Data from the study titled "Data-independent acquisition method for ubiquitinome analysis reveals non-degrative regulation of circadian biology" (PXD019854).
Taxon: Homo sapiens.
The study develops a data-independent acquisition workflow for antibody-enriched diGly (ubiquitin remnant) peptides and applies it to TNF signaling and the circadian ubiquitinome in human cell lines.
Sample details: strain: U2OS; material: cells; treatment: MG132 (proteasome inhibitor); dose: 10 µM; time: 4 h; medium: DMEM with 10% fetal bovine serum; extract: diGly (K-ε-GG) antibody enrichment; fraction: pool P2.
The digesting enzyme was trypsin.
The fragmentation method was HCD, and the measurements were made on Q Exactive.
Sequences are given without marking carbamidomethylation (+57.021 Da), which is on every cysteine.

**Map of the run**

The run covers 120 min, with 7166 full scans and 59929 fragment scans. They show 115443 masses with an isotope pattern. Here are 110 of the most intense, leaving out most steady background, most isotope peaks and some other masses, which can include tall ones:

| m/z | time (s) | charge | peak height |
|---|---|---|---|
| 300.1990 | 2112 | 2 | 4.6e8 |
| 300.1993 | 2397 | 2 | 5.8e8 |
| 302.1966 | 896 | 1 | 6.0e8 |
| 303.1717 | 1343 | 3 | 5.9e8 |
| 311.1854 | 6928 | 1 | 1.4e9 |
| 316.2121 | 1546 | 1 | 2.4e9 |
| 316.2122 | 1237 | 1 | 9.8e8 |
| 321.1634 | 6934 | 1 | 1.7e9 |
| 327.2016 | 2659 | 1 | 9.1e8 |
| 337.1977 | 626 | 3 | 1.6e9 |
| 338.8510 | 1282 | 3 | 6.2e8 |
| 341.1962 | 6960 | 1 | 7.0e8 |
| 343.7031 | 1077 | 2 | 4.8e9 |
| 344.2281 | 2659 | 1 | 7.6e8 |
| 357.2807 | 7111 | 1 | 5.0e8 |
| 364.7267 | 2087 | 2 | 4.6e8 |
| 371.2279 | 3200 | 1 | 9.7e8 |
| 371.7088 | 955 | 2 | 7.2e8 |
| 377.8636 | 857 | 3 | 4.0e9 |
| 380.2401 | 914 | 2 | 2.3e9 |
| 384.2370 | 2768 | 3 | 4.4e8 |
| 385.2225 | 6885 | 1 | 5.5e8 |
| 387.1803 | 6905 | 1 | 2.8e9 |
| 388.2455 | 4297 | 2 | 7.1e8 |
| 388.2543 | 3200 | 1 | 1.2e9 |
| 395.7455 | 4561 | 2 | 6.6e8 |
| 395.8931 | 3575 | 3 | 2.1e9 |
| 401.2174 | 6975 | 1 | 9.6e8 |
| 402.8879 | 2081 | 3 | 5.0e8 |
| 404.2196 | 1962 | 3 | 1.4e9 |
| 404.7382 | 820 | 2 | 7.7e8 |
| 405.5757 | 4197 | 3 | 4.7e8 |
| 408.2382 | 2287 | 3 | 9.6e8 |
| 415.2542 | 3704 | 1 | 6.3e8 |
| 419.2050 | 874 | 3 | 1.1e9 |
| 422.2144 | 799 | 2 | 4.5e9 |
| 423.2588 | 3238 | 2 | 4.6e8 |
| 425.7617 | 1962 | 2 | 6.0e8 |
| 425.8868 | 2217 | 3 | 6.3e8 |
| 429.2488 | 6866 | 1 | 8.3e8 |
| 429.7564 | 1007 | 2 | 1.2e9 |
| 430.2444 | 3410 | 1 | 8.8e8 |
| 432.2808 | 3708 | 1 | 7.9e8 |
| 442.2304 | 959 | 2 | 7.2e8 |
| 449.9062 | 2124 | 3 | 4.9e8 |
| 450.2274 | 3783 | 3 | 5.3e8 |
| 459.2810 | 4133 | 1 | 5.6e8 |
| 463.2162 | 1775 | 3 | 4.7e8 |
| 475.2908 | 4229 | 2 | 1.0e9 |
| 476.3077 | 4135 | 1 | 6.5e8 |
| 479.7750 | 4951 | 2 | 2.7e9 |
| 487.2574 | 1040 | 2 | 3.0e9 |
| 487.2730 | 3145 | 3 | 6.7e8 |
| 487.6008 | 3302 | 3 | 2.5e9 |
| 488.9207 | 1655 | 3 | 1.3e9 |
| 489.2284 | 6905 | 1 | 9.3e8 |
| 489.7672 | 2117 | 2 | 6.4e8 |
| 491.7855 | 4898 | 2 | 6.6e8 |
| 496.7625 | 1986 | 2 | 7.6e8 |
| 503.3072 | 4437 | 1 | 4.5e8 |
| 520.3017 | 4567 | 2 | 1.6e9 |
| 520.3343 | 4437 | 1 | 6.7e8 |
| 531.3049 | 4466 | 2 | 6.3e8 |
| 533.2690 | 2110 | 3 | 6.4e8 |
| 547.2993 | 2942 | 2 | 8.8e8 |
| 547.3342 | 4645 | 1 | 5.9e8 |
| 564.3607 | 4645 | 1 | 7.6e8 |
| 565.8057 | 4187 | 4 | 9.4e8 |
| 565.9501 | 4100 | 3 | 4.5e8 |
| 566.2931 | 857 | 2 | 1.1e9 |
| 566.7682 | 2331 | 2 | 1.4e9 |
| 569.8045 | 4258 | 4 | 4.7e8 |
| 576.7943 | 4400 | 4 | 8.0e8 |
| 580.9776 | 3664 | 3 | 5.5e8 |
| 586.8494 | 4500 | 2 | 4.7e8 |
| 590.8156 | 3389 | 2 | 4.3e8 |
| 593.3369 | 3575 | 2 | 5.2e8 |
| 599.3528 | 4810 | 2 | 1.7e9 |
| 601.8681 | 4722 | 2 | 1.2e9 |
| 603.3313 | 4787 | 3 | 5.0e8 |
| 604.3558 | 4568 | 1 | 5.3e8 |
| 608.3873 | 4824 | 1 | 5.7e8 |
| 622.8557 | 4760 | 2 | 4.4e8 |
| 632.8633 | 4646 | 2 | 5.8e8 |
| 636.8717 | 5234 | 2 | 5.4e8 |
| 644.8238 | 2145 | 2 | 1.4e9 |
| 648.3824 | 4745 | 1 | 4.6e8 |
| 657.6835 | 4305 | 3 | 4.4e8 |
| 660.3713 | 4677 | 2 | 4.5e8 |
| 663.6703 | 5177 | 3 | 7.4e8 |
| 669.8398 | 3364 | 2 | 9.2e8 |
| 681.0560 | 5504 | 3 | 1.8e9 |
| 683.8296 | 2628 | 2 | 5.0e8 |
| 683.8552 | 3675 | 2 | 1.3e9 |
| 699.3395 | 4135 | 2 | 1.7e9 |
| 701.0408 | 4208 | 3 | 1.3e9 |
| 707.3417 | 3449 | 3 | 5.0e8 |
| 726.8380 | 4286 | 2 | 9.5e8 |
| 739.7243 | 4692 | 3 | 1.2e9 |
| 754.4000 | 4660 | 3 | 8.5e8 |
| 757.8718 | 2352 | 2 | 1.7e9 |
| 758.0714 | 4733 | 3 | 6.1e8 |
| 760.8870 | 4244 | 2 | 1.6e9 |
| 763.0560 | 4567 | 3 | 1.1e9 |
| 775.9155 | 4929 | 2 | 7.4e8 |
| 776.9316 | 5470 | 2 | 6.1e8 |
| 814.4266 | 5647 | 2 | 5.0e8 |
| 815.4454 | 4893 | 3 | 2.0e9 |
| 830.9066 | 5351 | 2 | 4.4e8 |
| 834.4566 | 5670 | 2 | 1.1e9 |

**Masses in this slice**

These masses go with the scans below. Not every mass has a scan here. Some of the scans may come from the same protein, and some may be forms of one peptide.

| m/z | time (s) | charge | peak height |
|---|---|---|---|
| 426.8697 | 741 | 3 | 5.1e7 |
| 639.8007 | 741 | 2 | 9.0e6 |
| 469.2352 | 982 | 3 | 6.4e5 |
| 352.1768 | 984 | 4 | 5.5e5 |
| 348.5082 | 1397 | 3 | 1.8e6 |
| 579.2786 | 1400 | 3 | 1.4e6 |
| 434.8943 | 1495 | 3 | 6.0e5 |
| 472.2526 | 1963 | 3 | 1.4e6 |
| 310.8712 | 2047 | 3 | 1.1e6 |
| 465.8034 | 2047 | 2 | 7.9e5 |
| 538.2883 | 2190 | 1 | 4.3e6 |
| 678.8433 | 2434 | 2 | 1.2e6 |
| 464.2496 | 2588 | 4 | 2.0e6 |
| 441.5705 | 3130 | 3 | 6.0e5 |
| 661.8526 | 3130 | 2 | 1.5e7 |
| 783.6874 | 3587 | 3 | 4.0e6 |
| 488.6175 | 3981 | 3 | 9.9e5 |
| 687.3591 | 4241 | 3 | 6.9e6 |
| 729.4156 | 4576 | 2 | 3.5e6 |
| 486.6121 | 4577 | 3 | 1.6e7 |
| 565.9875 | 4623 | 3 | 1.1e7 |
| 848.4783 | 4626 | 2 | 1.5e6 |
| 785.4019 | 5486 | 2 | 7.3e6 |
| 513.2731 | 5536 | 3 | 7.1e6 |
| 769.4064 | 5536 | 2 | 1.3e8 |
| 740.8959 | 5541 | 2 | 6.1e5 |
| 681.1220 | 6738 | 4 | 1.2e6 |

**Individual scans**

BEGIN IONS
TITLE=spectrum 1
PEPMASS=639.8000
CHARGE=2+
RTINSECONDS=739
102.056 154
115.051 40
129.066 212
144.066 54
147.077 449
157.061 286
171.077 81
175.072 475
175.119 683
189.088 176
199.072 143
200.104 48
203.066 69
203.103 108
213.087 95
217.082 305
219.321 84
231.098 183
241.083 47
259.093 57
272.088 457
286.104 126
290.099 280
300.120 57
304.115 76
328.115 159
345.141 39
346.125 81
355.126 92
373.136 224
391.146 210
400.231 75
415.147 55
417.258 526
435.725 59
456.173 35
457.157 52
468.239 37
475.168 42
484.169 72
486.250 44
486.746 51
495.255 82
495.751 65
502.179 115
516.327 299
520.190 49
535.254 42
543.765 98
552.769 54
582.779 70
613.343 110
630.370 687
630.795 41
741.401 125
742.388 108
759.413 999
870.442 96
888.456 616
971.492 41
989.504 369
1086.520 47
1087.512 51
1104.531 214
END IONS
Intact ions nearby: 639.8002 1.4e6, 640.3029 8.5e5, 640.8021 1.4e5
Candidate sequences:
1. SSDTEENVK[GG]R (0.99)
Protein: Myc proto-oncogene protein (MYC, P01106)
Fragment matches: 102.056 [immonium E]; 147.077 [a2]; 157.061 [b2-H2O]; 175.072 [b2]; 175.119 [y1]; 189.088 [internal DT-CO]; 199.072 [internal DT-H2O]; 203.066 [internal SD]; 203.103 [internal TE-CO]; 213.087 [internal TE-H2O]; 217.082 [internal DT]; 231.098 [internal TE]; 241.083 [internal EE-H2O]; 259.093 [internal EE]; 272.088 [b3-H2O]; 286.104 [internal SDT-H2O]; 290.099 [b3]; 304.115 [internal SDT]; 328.115 [internal DTE-H2O]; 346.125 [internal DTE]; 373.136 [b4-H2O]; 391.146 [b4]; 400.231 [y2-NH3]; 417.258 [y2]; 435.725 [y6-H2O^2]; 475.168 [internal DTEE]; 486.250 [y7-H2O^2]; 486.746 [y7-NH3^2]; 495.255 [y7^2]; 502.179 [b5-H2O]; 516.327 [y3]; 520.190 [b5]; 543.765 [y8-H2O^2]; 552.769 [y8^2]; 613.343 [y4-NH3]; 630.370 [y4]; 630.795 [p-H2O^2]; 741.401 [y5-H2O]; 742.388 [y5-NH3]; 759.413 [y5]; 870.442 [y6-H2O]; 888.456 [y6]; 971.492 [y7-H2O]; 989.504 [y7]; 1086.520 [y8-H2O]; 1087.512 [y8-NH3]; 1104.531 [y8]

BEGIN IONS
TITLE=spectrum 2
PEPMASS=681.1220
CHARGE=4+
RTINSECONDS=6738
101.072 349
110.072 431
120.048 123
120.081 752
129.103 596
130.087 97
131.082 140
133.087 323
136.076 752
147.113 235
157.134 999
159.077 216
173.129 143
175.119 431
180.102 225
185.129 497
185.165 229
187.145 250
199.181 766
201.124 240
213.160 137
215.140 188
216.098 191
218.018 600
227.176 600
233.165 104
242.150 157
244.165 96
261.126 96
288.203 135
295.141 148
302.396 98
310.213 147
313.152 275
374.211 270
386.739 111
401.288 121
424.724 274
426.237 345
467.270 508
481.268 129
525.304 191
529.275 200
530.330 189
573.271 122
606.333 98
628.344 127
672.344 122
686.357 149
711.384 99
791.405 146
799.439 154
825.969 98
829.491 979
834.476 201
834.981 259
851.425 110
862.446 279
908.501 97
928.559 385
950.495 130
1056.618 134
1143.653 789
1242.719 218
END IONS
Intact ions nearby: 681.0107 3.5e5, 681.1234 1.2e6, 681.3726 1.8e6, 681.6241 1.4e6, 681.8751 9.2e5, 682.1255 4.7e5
Candidate sequences: unidentified

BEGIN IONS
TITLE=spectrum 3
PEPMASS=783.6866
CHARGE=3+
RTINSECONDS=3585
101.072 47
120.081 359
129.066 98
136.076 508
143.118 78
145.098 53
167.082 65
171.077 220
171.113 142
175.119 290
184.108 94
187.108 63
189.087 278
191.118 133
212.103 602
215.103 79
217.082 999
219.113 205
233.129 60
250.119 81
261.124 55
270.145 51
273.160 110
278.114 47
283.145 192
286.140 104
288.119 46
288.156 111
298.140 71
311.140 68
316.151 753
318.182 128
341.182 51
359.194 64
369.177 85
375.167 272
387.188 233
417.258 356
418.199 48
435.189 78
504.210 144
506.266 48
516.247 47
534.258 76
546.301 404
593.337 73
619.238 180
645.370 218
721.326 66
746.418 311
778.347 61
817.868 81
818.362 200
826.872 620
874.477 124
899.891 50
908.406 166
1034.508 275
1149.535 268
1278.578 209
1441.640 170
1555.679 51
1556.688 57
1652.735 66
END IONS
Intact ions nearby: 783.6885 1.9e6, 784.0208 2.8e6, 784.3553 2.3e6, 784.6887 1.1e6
Candidate sequences:
1. TDVAFYPNYEDCQTVEK[GG]R (0.99)
Protein: Trafficking protein particle complex subunit 9 (TRAPPC9, Q96Q05)
Fragment matches: 101.072 [immonium Q]; 120.081 [immonium F]; 136.076 [immonium Y]; 143.118 [internal VA-CO]; 171.113 [internal VA]; 175.119 [y1]; 184.108 [internal PN-CO]; 187.108 [internal DV-CO]; 189.087 [a2]; 191.118 [internal AF-CO]; 212.103 [internal PN]; 215.103 [internal DV]; 217.082 [b2]; 219.113 [internal AF]; 233.129 [internal YP-CO]; 250.119 [internal NY-CO]; 261.124 [internal YP]; 278.114 [internal NY]; 283.145 [internal FY-CO]; 286.140 [internal DVA]; 288.156 [a3]; 298.140 [b3-H2O]; 311.140 [internal FY]; 316.151 [b3]; 318.182 [internal VAF]; 359.194 [a4]; 369.177 [b4-H2O]; 375.167 [internal YPN]; 387.188 [b4]; 417.258 [y2]; 504.210 [internal PNYE]; 506.266 [a5]; 516.247 [b5-H2O]; 534.258 [b5]; 546.301 [y3]; 619.238 [internal PNYED]; 645.370 [y4]; 721.326 [y10^2]; 746.418 [y5]; 778.347 [y11^2]; 817.868 [y12-H2O^2]; 818.362 [y12-NH3^2]; 826.872 [y12^2]; 874.477 [y6]; 899.891 [y13-NH3^2]; 1034.508 [y7]; 1149.535 [y8]; 1278.578 [y9]; 1441.640 [y10]; 1555.679 [y11]; 1556.688 [y11 isotope]; 1652.735 [y12]

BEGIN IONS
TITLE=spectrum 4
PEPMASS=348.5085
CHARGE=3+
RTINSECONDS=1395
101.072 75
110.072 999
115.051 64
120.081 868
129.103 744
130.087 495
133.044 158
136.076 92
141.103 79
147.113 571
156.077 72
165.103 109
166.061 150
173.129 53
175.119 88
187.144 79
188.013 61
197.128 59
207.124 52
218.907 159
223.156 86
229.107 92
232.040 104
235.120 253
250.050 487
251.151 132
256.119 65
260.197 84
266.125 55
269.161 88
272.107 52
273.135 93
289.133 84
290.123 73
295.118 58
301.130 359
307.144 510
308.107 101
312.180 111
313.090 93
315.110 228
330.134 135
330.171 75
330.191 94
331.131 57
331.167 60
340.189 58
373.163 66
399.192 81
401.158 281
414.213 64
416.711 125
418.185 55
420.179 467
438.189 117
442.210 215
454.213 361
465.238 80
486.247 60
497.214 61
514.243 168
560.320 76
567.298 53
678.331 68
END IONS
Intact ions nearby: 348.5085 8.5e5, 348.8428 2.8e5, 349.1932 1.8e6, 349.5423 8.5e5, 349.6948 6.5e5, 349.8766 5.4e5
Candidate sequences:
1. NPHQLFCK (0.99)
Protein: Surfeit locus protein 2 (SURF2, Q15527)
Fragment matches: 101.072 [immonium Q]; 110.072 [immonium H]; 120.081 [immonium F]; 129.103 [y1-H2O]; 130.087 [y1-NH3]; 133.044 [immonium C(cam)]; 147.113 [y1]; 289.133 [y2-H2O]; 307.144 [y2]; 416.711 [y6^2]; 454.213 [y3]; 465.238 [y7^2]; 567.298 [y4]; 678.331 [y5-NH3]

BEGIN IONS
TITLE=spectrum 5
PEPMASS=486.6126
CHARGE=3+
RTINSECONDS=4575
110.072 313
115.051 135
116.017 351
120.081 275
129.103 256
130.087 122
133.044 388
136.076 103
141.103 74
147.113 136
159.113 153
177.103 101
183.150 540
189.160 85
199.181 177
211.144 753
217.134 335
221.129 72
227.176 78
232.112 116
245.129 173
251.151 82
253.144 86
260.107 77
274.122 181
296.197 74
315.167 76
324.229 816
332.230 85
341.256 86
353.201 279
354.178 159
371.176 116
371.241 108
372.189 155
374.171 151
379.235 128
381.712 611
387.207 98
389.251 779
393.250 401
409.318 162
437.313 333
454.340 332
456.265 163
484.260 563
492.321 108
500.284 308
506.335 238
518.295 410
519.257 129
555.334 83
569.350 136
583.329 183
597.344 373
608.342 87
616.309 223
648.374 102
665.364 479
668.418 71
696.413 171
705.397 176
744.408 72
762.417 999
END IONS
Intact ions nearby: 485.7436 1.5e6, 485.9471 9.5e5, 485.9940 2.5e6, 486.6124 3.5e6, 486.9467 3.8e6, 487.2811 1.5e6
Candidate sequences:
1. IPLLCVPFEK[GG]K (0.98)
Protein: Trafficking protein particle complex subunit 9 (TRAPPC9, Q96Q05)
Fragment matches: 120.081 [immonium F]; 129.103 [y1-H2O]; 130.087 [y1-NH3]; 133.044 [immonium C(cam)]; 147.113 [y1]; 183.150 [a2]; 199.181 [internal LL-CO]; 211.144 [b2]; 217.134 [internal PF-CO]; 227.176 [internal LL]; 232.112 [internal CV-CO]; 245.129 [internal PF]; 260.107 [internal CV]; 274.122 [internal LC]; 324.229 [b3]; 354.178 [internal EK[GG]-H2O]; 371.241 [y2-H2O]; 372.189 [internal EK[GG]]; 374.171 [internal PFE]; 381.712 [y5^2]; 387.207 [internal LLC]; 389.251 [y2]; 409.318 [a4]; 437.313 [b4]; 484.260 [internal PLLC]; 500.284 [y3-H2O]; 518.295 [y3]; 519.257 [internal FEK[GG]]; 569.350 [a5]; 583.329 [internal PLLCV]; 597.344 [b5]; 616.309 [internal PFEK[GG]]; 665.364 [y4]; 668.418 [a6]; 696.413 [b6]; 744.408 [y5-H2O]; 762.417 [y5]

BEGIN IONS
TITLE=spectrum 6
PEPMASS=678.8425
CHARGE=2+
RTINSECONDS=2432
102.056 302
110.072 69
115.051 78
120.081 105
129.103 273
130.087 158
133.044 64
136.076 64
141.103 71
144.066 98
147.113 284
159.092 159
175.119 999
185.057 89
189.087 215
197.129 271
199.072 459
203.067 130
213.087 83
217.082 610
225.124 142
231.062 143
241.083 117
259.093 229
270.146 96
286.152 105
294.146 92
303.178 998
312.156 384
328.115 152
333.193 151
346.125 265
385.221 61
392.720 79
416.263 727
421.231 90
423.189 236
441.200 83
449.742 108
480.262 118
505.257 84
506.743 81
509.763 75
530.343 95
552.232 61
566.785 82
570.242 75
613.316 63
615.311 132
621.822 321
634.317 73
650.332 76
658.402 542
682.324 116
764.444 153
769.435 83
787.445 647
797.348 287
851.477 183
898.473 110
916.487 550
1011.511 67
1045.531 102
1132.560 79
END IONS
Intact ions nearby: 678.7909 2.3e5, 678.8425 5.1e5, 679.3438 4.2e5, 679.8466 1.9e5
Candidate sequences:
1. [Gln->pyro-Glu]-QLSEEEK[GG]IQR (0.99)
Protein: Trafficking protein particle complex subunit 9 (TRAPPC9, Q96Q05)
Fragment matches: 102.056 [immonium E]; 175.119 [y1]; 189.087 [internal SE-CO]; 197.129 [a2]; 199.072 [internal SE-H2O]; 217.082 [internal SE]; 225.124 [b2]; 241.083 [internal EE-H2O]; 259.093 [internal EE]; 286.152 [y2-NH3]; 294.146 [b3-H2O]; 303.178 [y2]; 312.156 [b3]; 328.115 [internal SEE-H2O]; 346.125 [internal SEE]; 385.221 [y5-H2O^2]; 416.263 [y3]; 423.189 [b4-H2O]; 441.200 [b4]; 449.742 [y6-H2O^2]; 552.232 [b5-H2O]; 566.785 [y8^2]; 570.242 [b5]; 658.402 [y4]; 769.435 [y5-H2O]; 787.445 [y5]; 898.473 [y6-H2O]; 916.487 [y6]; 1045.531 [y7]; 1132.560 [y8]

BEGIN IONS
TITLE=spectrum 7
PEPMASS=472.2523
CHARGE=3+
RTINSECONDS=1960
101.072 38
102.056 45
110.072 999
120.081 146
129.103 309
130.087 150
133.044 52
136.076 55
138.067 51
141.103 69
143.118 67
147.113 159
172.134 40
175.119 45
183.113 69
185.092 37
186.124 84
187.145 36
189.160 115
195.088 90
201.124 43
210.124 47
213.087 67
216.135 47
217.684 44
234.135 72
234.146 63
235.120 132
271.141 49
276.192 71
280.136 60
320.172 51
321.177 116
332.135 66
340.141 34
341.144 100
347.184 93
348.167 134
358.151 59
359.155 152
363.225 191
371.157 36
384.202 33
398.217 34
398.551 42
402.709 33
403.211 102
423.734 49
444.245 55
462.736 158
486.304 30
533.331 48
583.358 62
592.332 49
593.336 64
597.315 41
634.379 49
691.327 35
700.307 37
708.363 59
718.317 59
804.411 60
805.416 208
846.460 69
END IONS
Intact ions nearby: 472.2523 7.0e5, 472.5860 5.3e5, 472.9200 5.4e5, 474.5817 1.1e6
Candidate sequences: not identified

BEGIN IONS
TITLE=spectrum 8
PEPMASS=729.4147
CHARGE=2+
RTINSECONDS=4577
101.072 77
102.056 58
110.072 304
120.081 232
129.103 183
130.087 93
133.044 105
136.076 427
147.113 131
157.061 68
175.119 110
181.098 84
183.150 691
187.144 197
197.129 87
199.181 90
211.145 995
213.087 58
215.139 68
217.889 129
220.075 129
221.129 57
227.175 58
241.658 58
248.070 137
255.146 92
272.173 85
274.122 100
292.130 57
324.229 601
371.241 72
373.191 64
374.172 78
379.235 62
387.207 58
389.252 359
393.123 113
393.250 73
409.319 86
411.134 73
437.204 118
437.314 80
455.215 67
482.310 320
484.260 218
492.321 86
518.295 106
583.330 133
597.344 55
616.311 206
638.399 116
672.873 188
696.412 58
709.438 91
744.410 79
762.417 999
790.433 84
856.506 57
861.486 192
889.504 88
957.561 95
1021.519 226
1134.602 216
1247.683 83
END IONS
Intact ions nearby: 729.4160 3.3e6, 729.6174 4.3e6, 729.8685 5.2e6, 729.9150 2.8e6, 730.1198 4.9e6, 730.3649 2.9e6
The same neutral mass as scan 5, in a different charge state and at about the same time. Shared peaks include scan 5's b3, b4, b5, b6, y1, y2, y3 and y5.
Candidate sequences:
1. IPLLCVPFEK[GG]K (0.99)
Protein: Trafficking protein particle complex subunit 9 (TRAPPC9, Q96Q05)
Fragment matches: 102.056 [immonium E]; 120.081 [immonium F]; 129.103 [y1-H2O]; 130.087 [y1-NH3]; 133.044 [immonium C(cam)]; 147.113 [y1]; 183.150 [a2]; 197.129 [internal VP]; 199.181 [internal LL-CO]; 211.145 [b2]; 227.175 [internal LL]; 274.122 [internal LC]; 324.229 [b3]; 371.241 [y2-H2O]; 373.191 [internal LCV]; 374.172 [internal PFE]; 387.207 [internal LLC]; 389.252 [y2]; 409.319 [a4]; 437.314 [b4]; 484.260 [internal PLLC]; 518.295 [y3]; 583.330 [internal PLLCV]; 597.344 [b5]; 616.311 [internal PFEK[GG]]; 672.873 [y10^2]; 696.412 [b6]; 744.410 [y5-H2O]; 762.417 [y5]; 861.486 [y6]; 1021.519 [y7]; 1134.602 [y8]; 1247.683 [y9]

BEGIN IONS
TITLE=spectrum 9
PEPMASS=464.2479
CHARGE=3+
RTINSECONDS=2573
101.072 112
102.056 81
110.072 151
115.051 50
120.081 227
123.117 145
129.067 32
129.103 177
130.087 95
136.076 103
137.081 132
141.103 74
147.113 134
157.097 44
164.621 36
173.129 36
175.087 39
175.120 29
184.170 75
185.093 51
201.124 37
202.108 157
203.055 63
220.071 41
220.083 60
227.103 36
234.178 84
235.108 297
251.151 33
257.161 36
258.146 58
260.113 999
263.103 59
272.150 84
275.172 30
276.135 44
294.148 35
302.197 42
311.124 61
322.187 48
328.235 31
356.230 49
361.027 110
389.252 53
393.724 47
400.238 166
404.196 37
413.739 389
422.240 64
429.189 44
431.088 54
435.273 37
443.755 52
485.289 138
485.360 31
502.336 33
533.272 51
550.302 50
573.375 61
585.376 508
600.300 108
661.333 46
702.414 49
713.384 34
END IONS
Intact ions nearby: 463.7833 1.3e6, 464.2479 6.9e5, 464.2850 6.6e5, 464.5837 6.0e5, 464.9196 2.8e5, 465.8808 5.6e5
Candidate sequences:
1. K[GG]LEDLQQFQK (0.95)
Protein: YEATS domain-containing protein 2 (YEATS2, Q9ULM3)
Fragment matches: 101.072 [immonium Q]; 102.056 [immonium E]; 120.081 [immonium F]; 129.103 [y1-H2O]; 130.087 [y1-NH3]; 147.113 [y1]; 257.161 [y2-H2O]; 258.146 [y2-NH3]; 275.172 [y2]; 328.235 [a2]; 356.230 [b2]; 422.240 [y3]; 533.272 [y4-NH3]; 550.302 [y4]; 600.300 [b4]; 661.333 [y5-NH3]; 713.384 [b5]

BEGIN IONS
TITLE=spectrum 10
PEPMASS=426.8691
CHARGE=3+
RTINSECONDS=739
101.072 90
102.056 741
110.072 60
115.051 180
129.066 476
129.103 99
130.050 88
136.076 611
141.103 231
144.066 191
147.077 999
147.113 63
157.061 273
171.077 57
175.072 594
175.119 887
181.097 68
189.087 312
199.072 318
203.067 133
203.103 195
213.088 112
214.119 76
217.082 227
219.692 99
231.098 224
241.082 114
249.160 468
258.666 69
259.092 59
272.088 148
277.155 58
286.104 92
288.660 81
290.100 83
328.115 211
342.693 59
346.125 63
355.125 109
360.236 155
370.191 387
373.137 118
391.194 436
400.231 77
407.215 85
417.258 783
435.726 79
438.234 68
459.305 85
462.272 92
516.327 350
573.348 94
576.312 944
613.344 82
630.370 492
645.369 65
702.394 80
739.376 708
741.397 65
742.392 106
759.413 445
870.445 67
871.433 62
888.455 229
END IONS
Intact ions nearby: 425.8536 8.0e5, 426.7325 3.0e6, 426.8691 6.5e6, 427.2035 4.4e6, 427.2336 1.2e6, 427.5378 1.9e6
Same neutral mass as scan 1, at another charge and at about the same time. Shared peaks include that scan's b2, b3, y1, y2, y3, y4, y5 and y6.
Candidate sequences:
1. SSDTEENVK[GG]R (0.99)
Protein: Myc proto-oncogene protein (MYC, P01106)
Fragment matches: 102.056 [immonium E]; 147.077 [a2]; 157.061 [b2-H2O]; 175.072 [b2]; 175.119 [y1]; 258.666 [y3^2]; 272.088 [b3-H2O]; 290.100 [b3]; 328.115 [internal DTE-H2O]; 346.125 [internal DTE]; 373.137 [b4-H2O]; 400.231 [y2-NH3]; 417.258 [y2]; 435.726 [y6-H2O^2]; 516.327 [y3]; 613.344 [y4-NH3]; 630.370 [y4]; 741.397 [y5-H2O]; 742.392 [y5-NH3]; 759.413 [y5]; 870.445 [y6-H2O]; 871.433 [y6-NH3]; 888.455 [y6]

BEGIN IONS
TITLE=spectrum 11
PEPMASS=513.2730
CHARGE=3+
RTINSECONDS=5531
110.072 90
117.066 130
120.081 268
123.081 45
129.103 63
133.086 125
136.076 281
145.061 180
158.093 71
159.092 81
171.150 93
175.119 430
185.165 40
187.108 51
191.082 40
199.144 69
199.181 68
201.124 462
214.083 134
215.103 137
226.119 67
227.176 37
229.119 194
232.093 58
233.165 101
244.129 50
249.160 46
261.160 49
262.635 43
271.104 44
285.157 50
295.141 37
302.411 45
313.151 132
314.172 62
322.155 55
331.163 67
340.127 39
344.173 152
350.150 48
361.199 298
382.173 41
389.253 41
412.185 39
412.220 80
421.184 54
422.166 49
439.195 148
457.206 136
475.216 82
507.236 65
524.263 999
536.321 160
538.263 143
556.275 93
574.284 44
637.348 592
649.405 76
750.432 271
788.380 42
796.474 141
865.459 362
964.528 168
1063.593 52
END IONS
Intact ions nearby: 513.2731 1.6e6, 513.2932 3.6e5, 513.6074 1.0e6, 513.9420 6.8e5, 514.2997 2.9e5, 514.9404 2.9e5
Candidate sequences:
1. GSSGSVVVDLLYWR (0.99)
Protein: Isoform B of Reticulon-4 (RTN4, Q9NQC3-2)
Fragment matches: 117.066 [a2]; 136.076 [immonium Y]; 145.061 [b2]; 158.093 [y1-NH3]; 159.092 [immonium W]; 171.150 [internal VV-CO]; 175.119 [y1]; 187.108 [internal SV]; 199.144 [internal VV]; 199.181 [internal LL-CO]; 201.124 [internal DL-CO]; 214.083 [b3-H2O]; 215.103 [internal VD]; 226.119 [internal GSV-H2O]; 227.176 [internal LL]; 229.119 [internal DL]; 232.093 [b3]; 244.129 [internal GSV]; 262.635 [y3^2]; 271.104 [b4-H2O]; 314.172 [internal VVD]; 322.155 [internal YW-CO]; 331.163 [internal SGSV]; 344.173 [y2-NH3]; 350.150 [internal YW]; 361.199 [y2]; 457.206 [b6-H2O]; 475.216 [b6]; 507.236 [y3-NH3]; 524.263 [y3]; 556.275 [b7-H2O]; 574.284 [b7]; 637.348 [y4]; 750.432 [y5]; 788.380 [b9]; 865.459 [y6]; 964.528 [y7]; 1063.593 [y8]

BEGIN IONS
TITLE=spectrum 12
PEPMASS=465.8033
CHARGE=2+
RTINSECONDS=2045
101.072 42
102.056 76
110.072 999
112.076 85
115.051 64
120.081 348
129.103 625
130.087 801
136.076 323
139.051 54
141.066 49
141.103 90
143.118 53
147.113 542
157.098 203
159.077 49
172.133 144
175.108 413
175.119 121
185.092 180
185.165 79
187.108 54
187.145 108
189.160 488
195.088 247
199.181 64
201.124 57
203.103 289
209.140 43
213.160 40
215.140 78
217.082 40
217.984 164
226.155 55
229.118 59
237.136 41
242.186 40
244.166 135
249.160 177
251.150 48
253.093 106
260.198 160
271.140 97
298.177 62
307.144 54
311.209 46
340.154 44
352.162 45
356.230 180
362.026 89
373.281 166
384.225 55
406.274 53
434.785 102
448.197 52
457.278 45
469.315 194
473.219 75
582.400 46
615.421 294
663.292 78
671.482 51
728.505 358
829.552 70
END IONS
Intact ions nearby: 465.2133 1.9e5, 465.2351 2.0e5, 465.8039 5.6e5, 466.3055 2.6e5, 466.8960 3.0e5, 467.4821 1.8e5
Candidate sequences:
1. TTLK[GG]IIK (0.99)
Protein: cGMP-specific 3',5'-cyclic phosphodiesterase (PDE5A, O76074)
Fragment matches: 129.103 [y1-H2O]; 130.087 [y1-NH3]; 147.113 [y1]; 175.108 [a2]; 185.092 [b2-H2O]; 203.103 [b2]; 242.186 [y2-H2O]; 260.198 [y2]; 298.177 [b3-H2O]; 373.281 [y3]; 406.274 [y6-H2O^2]; 457.278 [internal TLK[GG]]; 469.315 [internal LK[GG]I]; 582.400 [internal LK[GG]II]; 615.421 [y4]; 728.505 [y5]; 829.552 [y6]

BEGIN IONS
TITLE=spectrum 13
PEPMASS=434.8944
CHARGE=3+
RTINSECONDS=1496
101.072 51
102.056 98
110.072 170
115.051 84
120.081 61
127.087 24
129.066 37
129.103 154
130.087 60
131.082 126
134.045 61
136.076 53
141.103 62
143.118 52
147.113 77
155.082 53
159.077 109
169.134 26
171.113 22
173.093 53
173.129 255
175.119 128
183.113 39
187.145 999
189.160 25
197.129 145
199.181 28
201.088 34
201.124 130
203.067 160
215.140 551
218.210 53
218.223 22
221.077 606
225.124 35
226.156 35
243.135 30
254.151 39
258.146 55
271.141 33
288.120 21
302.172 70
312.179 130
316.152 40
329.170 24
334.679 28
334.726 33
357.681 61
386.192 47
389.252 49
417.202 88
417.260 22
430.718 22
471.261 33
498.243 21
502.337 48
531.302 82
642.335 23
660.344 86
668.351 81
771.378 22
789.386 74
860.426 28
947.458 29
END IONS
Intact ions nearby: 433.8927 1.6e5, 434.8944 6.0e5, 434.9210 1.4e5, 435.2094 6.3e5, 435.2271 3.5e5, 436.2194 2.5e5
Candidate sequences:
1. ELLSAEENK[GG]R (0.99)
Protein: SAFB-like transcription modulator (SLTM, Q9NWH9)
Fragment matches: 102.056 [a1]; 175.119 [y1]; 215.140 [a2]; 225.124 [b2-H2O]; 243.135 [b2]; 288.120 [internal SAE]; 386.192 [y5-H2O^2]; 417.260 [y2]; 430.718 [y6^2]; 531.302 [y3]; 642.335 [y4-H2O]; 660.344 [y4]; 771.378 [y5-H2O]; 789.386 [y5]; 860.426 [y6]; 947.458 [y7]

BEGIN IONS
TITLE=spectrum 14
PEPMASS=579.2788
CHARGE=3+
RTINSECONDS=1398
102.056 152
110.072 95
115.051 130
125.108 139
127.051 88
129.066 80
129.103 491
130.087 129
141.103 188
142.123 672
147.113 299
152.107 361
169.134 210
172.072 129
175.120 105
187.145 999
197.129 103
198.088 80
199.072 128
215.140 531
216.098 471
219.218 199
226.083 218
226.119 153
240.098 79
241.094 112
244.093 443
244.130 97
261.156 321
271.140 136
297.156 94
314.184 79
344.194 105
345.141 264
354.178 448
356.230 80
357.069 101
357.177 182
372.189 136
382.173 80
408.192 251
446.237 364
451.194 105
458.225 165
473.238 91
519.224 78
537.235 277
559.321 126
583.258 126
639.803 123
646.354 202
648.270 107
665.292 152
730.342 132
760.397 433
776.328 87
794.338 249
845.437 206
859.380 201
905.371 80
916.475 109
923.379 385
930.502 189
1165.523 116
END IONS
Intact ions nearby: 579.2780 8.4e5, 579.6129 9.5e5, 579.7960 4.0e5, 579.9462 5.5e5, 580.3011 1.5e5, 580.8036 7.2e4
Candidate sequences:
1. LTNELK[GG]EEQEM[Oxidation]NK (0.99)
Protein: BRCA1-associated protein (BRAP, Q7Z569)
Fragment matches: 102.056 [immonium E]; 129.103 [y1-H2O]; 130.087 [y1-NH3]; 147.113 [y1]; 187.145 [a2]; 197.129 [b2-H2O]; 215.140 [b2]; 244.130 [y2-NH3]; 261.156 [y2]; 344.194 [y3-CH4SO]; 345.141 [internal TNE]; 357.177 [internal NEL]; 408.192 [y3]; 458.225 [b4]; 473.238 [y4-CH4SO]; 519.224 [y4-H2O]; 537.235 [y4]; 583.258 [y8^2]; 639.803 [y9^2]; 648.270 [y5-NH3]; 665.292 [y5]; 730.342 [y6-CH4SO]; 776.328 [y6-H2O]; 794.338 [y6]; 859.380 [y7-CH4SO]; 905.371 [y7-H2O]; 923.379 [y7]; 1165.523 [y8]

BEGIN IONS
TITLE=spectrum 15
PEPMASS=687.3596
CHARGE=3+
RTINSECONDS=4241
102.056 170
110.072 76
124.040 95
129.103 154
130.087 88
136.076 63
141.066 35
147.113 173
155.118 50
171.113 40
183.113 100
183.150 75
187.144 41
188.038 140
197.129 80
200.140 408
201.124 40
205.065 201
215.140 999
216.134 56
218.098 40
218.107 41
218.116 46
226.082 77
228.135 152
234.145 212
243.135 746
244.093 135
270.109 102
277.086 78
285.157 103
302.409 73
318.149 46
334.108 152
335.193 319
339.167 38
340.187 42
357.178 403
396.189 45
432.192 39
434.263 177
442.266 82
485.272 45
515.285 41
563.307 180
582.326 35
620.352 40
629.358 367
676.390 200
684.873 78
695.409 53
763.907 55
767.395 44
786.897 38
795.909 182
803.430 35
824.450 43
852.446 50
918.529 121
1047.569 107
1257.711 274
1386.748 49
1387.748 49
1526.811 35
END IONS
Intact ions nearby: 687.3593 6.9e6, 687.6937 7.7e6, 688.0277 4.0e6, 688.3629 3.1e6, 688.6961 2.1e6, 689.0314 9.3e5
Candidate sequences:
1. LENIGM[Oxidation]EPLEK[GG]LEVTSK (0.99)
Protein: Trafficking protein particle complex subunit 9 (TRAPPC9, Q96Q05)
Fragment matches: 102.056 [immonium E]; 129.103 [y1-H2O]; 130.087 [y1-NH3]; 147.113 [y1]; 171.113 [internal IG]; 183.113 [internal VT-H2O]; 200.140 [internal NI-CO]; 201.124 [internal VT]; 205.065 [internal GM[Oxidation]]; 215.140 [a2]; 216.134 [y2-H2O]; 226.082 [internal EN-H2O]; 228.135 [internal NI]; 234.145 [y2]; 243.135 [b2]; 244.093 [internal EN]; 277.086 [internal M[Oxidation]E]; 285.157 [internal NIG]; 318.149 [internal IGM[Oxidation]]; 334.108 [internal GM[Oxidation]E]; 335.193 [y3]; 339.167 [b3-H2O]; 340.187 [internal EPL]; 357.178 [b3]; 432.192 [internal NIGM[Oxidation]]; 434.263 [y4]; 485.272 [internal LEK[GG]]; 515.285 [y8-H2O^2]; 563.307 [y5]; 582.326 [internal PLEK[GG]]; 620.352 [y10-H2O^2]; 629.358 [y10^2]; 676.390 [y6]; 684.873 [y11-H2O^2]; 695.409 [internal PLEK[GG]L]; 763.907 [y13-CH4SO^2]; 767.395 [y12^2]; 786.897 [y13-H2O^2]; 795.909 [y13^2]; 824.450 [internal PLEK[GG]LE]; 852.446 [y14^2]; 918.529 [y7]; 1047.569 [y8]; 1257.711 [y10]; 1386.748 [y11]; 1387.748 [y11 isotope]; 1526.811 [y13-CH4SO]

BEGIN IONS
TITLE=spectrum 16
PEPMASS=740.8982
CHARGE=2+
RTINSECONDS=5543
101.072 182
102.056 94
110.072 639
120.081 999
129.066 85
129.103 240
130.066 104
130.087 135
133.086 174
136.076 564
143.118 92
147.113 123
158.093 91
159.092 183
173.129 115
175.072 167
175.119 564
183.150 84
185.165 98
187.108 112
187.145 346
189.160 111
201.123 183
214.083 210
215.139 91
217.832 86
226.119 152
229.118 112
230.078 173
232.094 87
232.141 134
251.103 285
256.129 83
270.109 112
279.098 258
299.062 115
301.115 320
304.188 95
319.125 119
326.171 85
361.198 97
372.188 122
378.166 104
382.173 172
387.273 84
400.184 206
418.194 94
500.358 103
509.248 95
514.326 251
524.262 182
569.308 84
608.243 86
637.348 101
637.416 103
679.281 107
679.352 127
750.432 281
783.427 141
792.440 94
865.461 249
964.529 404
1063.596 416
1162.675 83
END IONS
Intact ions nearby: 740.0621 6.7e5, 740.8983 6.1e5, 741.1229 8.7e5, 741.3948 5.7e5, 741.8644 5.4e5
Compared with scan 11, this peptide measures about 57.02 Da lighter. Recurring here: that scan's y1, y2, y3, y4, y5, y6, y7 and y8. Shifted by that mass: scan 11's b3 to 175.072 (b2 here), b6 to 418.194 (b5 here).
Candidate sequences:
1. SSGSVVVDLLYWR (0.90)
Protein: Isoform B of Reticulon-4 (RTN4, Q9NQC3-2)
Fragment matches: 136.076 [immonium Y]; 158.093 [y1-NH3]; 159.092 [immonium W]; 175.072 [b2]; 175.119 [y1]; 214.083 [b3-H2O]; 232.094 [b3]; 301.115 [b4-H2O]; 319.125 [b4]; 361.198 [y2]; 400.184 [b5-H2O]; 418.194 [b5]; 524.262 [y3]; 637.348 [y4]; 750.432 [y5]; 865.461 [y6]; 964.529 [y7]; 1063.596 [y8]; 1162.675 [y9]

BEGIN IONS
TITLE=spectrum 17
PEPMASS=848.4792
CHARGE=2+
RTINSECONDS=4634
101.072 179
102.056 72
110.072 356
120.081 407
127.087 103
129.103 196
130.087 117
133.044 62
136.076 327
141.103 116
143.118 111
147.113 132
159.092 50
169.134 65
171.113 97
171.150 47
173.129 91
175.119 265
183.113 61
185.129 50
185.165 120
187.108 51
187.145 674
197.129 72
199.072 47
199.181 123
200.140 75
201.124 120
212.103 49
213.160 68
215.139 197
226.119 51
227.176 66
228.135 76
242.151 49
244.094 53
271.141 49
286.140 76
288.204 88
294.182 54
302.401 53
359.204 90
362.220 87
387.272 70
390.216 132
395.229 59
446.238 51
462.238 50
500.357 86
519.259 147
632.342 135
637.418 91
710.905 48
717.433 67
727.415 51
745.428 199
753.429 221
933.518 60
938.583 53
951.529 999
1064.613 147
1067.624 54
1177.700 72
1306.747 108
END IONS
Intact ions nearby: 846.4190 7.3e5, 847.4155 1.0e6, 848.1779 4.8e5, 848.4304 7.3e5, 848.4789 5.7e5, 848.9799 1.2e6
Candidate sequences:
1. K[GG]FELLPTPPLSPSR (0.99)
Protein: Myc proto-oncogene protein (MYC, P01106) (or a close relative)
Fragment matches: 102.056 [immonium E]; 120.081 [immonium F]; 175.119 [y1]; 359.204 [y3]; 362.220 [a2]; 390.216 [b2]; 395.229 [internal PPLS]; 446.238 [y4]; 519.259 [b3]; 632.342 [b4]; 717.433 [a5]; 727.415 [y13^2]; 745.428 [b5]; 753.429 [y7]; 933.518 [y9-H2O]; 951.529 [y9]; 1064.613 [y10]; 1177.700 [y11]; 1306.747 [y12]

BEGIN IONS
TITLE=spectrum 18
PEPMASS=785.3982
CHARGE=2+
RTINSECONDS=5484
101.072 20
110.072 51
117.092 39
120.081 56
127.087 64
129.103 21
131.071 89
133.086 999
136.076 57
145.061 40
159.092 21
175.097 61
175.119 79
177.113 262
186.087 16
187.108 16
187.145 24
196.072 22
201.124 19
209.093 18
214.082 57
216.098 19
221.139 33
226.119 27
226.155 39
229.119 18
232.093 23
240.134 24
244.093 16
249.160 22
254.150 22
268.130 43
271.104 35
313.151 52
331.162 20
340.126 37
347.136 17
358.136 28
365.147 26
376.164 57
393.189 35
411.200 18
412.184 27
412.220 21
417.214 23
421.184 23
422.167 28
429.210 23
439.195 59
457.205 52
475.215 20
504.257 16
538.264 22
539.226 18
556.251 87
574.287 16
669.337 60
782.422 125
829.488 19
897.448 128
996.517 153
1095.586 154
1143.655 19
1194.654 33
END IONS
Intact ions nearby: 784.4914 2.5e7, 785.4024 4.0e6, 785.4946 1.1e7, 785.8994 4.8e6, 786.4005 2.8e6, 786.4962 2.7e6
Against scan 11, this peptide measures about 31.98 Da heavier. The peaks in common include scan 11's b2, b3, b6, b7 and y1. Moved by the same mass: scan 11's y2 to 393.189, y3 to 556.251, y4 to 669.337, y5 to 782.422, y6 to 897.448.
Candidate sequences:
1. GSSGSVVVDLLYW[Dioxidation]R (0.90)
Protein: Isoform B of Reticulon-4 (RTN4, Q9NQC3-2)
Fragment matches: 136.076 [immonium Y]; 145.061 [b2]; 159.092 [immonium W]; 175.119 [y1]; 214.082 [b3-H2O]; 232.093 [b3]; 271.104 [b4-H2O]; 331.162 [internal SGSV]; 358.136 [b5-H2O]; 376.164 [y2-NH3]; 393.189 [y2]; 457.205 [b6-H2O]; 475.215 [b6]; 539.226 [y3-NH3]; 556.251 [y3]; 574.287 [b7]; 669.337 [y4]; 782.422 [y5]; 897.448 [y6]; 996.517 [y7]; 1095.586 [y8]; 1194.654 [y9]

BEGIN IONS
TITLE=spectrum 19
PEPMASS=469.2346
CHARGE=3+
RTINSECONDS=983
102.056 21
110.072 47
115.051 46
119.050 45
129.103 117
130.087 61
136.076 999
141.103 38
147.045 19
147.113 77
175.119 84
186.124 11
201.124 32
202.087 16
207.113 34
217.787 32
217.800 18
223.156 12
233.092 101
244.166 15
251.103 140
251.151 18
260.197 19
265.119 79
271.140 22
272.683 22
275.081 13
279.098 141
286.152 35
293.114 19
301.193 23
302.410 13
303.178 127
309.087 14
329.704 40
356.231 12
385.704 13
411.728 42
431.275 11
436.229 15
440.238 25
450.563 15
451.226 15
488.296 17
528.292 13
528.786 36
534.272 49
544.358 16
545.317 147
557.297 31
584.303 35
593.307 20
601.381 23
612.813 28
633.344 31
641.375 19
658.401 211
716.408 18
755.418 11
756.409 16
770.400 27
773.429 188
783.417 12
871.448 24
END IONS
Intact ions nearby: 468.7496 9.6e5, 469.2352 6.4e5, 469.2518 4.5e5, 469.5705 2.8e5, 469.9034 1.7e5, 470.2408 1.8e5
Candidate sequences:
1. YEK[GG]THVCNLK (0.99)
Protein: Muskelin (MKLN1, Q9UL63)
Fragment matches: 102.056 [immonium E]; 110.072 [immonium H]; 129.103 [y1-H2O]; 130.087 [y1-NH3]; 136.076 [immonium Y]; 147.113 [y1]; 260.197 [y2]; 265.119 [a2]; 275.081 [internal CN]; 293.114 [b2]; 356.231 [y3-H2O]; 385.704 [y6^2]; 436.229 [y7^2]; 534.272 [y4]; 557.297 [y8^2]; 612.813 [y9-H2O^2]; 633.344 [y5]; 770.400 [y6]; 871.448 [y7]

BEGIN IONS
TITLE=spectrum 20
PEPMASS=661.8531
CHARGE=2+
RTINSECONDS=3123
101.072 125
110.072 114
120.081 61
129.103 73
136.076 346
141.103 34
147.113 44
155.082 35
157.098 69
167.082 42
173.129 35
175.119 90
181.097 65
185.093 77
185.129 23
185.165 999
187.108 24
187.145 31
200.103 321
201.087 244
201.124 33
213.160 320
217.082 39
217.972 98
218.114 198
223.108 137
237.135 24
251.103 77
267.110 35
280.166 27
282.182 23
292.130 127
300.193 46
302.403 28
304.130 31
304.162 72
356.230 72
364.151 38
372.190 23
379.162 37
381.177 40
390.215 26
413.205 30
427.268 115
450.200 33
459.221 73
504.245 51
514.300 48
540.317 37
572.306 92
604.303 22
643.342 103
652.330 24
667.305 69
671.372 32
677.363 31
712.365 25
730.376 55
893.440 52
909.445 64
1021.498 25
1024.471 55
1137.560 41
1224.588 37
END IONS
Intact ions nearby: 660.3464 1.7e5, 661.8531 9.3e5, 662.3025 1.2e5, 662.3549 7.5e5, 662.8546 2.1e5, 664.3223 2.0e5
Candidate sequences:
1. LVSEK[GG]LASYQA (0.99)
Protein: Myc proto-oncogene protein (MYC, P01106)
Fragment matches: 101.072 [immonium Q]; 136.076 [immonium Y]; 185.129 [internal LA]; 185.165 [a2]; 187.108 [internal VS]; 200.103 [y2-H2O]; 201.087 [y2-NH3]; 213.160 [b2]; 217.082 [internal SE]; 218.114 [y2]; 223.108 [internal SY-CO]; 251.103 [internal SY]; 282.182 [b3-H2O]; 292.130 [internal YQ]; 300.193 [b3]; 356.230 [internal K[GG]L]; 364.151 [y3-NH3]; 372.190 [internal EK[GG]]; 379.162 [internal SYQ]; 381.177 [y3]; 427.268 [internal K[GG]LA]; 450.200 [y4-H2O]; 459.221 [internal SEK[GG]]; 514.300 [internal K[GG]LAS]; 572.306 [internal SEK[GG]L]; 652.330 [y6]; 671.372 [b5]

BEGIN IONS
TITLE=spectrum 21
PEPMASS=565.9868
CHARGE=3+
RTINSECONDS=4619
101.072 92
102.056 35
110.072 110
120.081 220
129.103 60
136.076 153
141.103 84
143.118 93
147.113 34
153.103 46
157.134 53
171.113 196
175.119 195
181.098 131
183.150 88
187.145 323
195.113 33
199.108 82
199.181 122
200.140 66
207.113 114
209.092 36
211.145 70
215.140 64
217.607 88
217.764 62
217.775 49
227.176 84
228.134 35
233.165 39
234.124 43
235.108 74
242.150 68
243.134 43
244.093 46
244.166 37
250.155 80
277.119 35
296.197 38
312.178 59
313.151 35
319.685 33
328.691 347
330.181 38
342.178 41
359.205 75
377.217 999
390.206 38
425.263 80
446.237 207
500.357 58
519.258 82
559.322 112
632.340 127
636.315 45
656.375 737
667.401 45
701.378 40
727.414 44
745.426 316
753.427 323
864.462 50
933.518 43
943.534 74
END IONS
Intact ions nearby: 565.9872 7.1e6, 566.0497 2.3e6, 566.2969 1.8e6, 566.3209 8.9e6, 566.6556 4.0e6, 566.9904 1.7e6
Same neutral mass as scan 17, at another charge and at about the same time. Shared peaks include scan 17's b3, b4, b5, y1, y3, y4, y7 and y13^2.
Candidate sequences:
1. K[GG]FELLPTPPLSPSR (0.99)
Protein: Myc proto-oncogene protein (MYC, P01106) (or a close relative)
Fragment matches: 102.056 [immonium E]; 120.081 [immonium F]; 171.113 [internal PT-CO]; 175.119 [y1]; 181.098 [internal PT-H2O]; 183.150 [internal LP-CO]; 195.113 [internal PP]; 199.108 [internal PT]; 199.181 [internal LL-CO]; 211.145 [internal LP]; 215.140 [internal EL-CO]; 227.176 [internal LL]; 243.134 [internal EL]; 277.119 [internal FE]; 319.685 [y6-H2O^2]; 328.691 [y6^2]; 342.178 [y3-NH3]; 359.205 [y3]; 377.217 [y7^2]; 390.206 [internal FEL]; 446.237 [y4]; 519.258 [b3]; 559.322 [y5]; 632.340 [b4]; 656.375 [y6]; 727.414 [y13^2]; 745.426 [b5]; 753.427 [y7]; 933.518 [y9-H2O]; 943.534 [b7]

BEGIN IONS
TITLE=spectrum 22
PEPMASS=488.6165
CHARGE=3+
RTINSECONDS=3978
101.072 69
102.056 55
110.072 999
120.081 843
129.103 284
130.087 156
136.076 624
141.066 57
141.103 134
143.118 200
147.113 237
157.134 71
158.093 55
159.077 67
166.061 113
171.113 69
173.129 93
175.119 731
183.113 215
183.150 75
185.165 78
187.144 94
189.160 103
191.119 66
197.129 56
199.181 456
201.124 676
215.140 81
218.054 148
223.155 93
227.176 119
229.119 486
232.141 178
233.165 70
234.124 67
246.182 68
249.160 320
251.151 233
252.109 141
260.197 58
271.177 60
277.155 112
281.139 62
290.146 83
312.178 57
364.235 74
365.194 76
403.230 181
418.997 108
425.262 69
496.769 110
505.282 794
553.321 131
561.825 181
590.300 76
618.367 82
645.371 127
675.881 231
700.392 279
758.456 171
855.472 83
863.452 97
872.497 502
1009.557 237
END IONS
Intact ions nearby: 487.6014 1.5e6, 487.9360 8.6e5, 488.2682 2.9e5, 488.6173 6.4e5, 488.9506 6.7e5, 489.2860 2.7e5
Candidate sequences:
1. IDIIHNLK[GG]LDR (0.99)
Protein: YEATS domain-containing protein 2 (YEATS2, Q9ULM3)
Fragment matches: 110.072 [immonium H]; 158.093 [y1-NH3]; 175.119 [y1]; 199.181 [internal II-CO]; 201.124 [a2]; 223.155 [internal IH-CO]; 227.176 [internal II]; 229.119 [b2]; 251.151 [internal IH]; 252.109 [internal HN]; 290.146 [y2]; 364.235 [internal IIH]; 365.194 [internal IHN]; 403.230 [y3]; 496.769 [y7-NH3^2]; 505.282 [y7^2]; 561.825 [y8^2]; 618.367 [y9^2]; 645.371 [y4]; 675.881 [y10^2]; 758.456 [y5]; 855.472 [y6-NH3]; 872.497 [y6]; 1009.557 [y7]

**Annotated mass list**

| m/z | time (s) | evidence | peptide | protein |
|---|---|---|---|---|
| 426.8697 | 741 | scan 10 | SSDTEENVK[GG]R | MYC |
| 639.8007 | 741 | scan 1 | SSDTEENVK[GG]R | MYC |
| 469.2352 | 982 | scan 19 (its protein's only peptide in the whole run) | YEK[GG]THVCNLK | MKLN1 (rests on one peptide) |
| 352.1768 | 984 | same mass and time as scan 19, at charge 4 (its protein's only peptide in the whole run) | YEK[GG]THVCNLK | MKLN1 (rests on one peptide) |
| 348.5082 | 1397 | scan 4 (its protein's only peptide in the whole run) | NPHQLFCK | SURF2 (rests on one peptide) |
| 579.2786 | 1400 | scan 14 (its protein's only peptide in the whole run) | LTNELK[GG]EEQEM[Oxidation]NK | BRAP (rests on one peptide) |
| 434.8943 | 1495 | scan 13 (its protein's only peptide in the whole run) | ELLSAEENK[GG]R | SLTM (rests on one peptide) |
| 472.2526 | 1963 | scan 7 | unknown | - |
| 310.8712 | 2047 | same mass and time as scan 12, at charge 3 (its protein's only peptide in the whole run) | TTLK[GG]IIK | PDE5A (rests on one peptide) |
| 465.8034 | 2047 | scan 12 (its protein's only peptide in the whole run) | TTLK[GG]IIK | PDE5A (rests on one peptide) |
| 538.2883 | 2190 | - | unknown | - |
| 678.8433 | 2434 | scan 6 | [Gln->pyro-Glu]-QLSEEEK[GG]IQR | TRAPPC9 |
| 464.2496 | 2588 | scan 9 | K[GG]LEDLQQFQK | YEATS2 |
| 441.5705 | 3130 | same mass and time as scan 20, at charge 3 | LVSEK[GG]LASYQA | MYC |
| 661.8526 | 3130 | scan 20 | LVSEK[GG]LASYQA | MYC |
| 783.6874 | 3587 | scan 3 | TDVAFYPNYEDCQTVEK[GG]R | TRAPPC9 |
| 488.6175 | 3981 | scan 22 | IDIIHNLK[GG]LDR | YEATS2 |
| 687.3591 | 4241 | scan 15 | LENIGM[Oxidation]EPLEK[GG]LEVTSK | TRAPPC9 |
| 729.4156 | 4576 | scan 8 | IPLLCVPFEK[GG]K | TRAPPC9 |
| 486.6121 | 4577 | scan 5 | IPLLCVPFEK[GG]K | TRAPPC9 |
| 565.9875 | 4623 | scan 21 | K[GG]FELLPTPPLSPSR | MYC (or a close relative) |
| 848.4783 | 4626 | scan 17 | K[GG]FELLPTPPLSPSR | MYC (or a close relative) |
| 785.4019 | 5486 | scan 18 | GSSGSVVVDLLYW[Dioxidation]R | RTN4 |
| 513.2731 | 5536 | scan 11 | GSSGSVVVDLLYWR | RTN4 |
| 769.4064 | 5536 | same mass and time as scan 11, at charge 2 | GSSGSVVVDLLYWR | RTN4 |
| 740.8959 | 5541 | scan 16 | SSGSVVVDLLYWR | RTN4 |
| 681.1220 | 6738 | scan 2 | unknown | - |

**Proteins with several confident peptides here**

- Scans 1, 10, 17, 20 and 21: 3 peptides of Myc proto-oncogene protein (MYC, P01106). These scans cover residues 67-80, 159-169 and 362-371 of its 454 residues. 1 of the peptides could also come from a close relative.
- Scans 3, 5, 6, 8 and 15: 4 peptides of Trafficking protein particle complex subunit 9 (TRAPPC9, Q96Q05). These scans cover residues 130-147, 175-185, 378-387 and 738-754 of its 1148 residues.
- Scans 9 and 22: 2 peptides of YEATS domain-containing protein 2 (YEATS2, Q9ULM3). These scans cover residues 301-311 and 1276-1285 of its 1422 residues.
- Scans 11, 16 and 18: 2 peptides of Isoform B of Reticulon-4 (RTN4, Q9NQC3-2). These scans cover residues 180-193 of its 373 residues.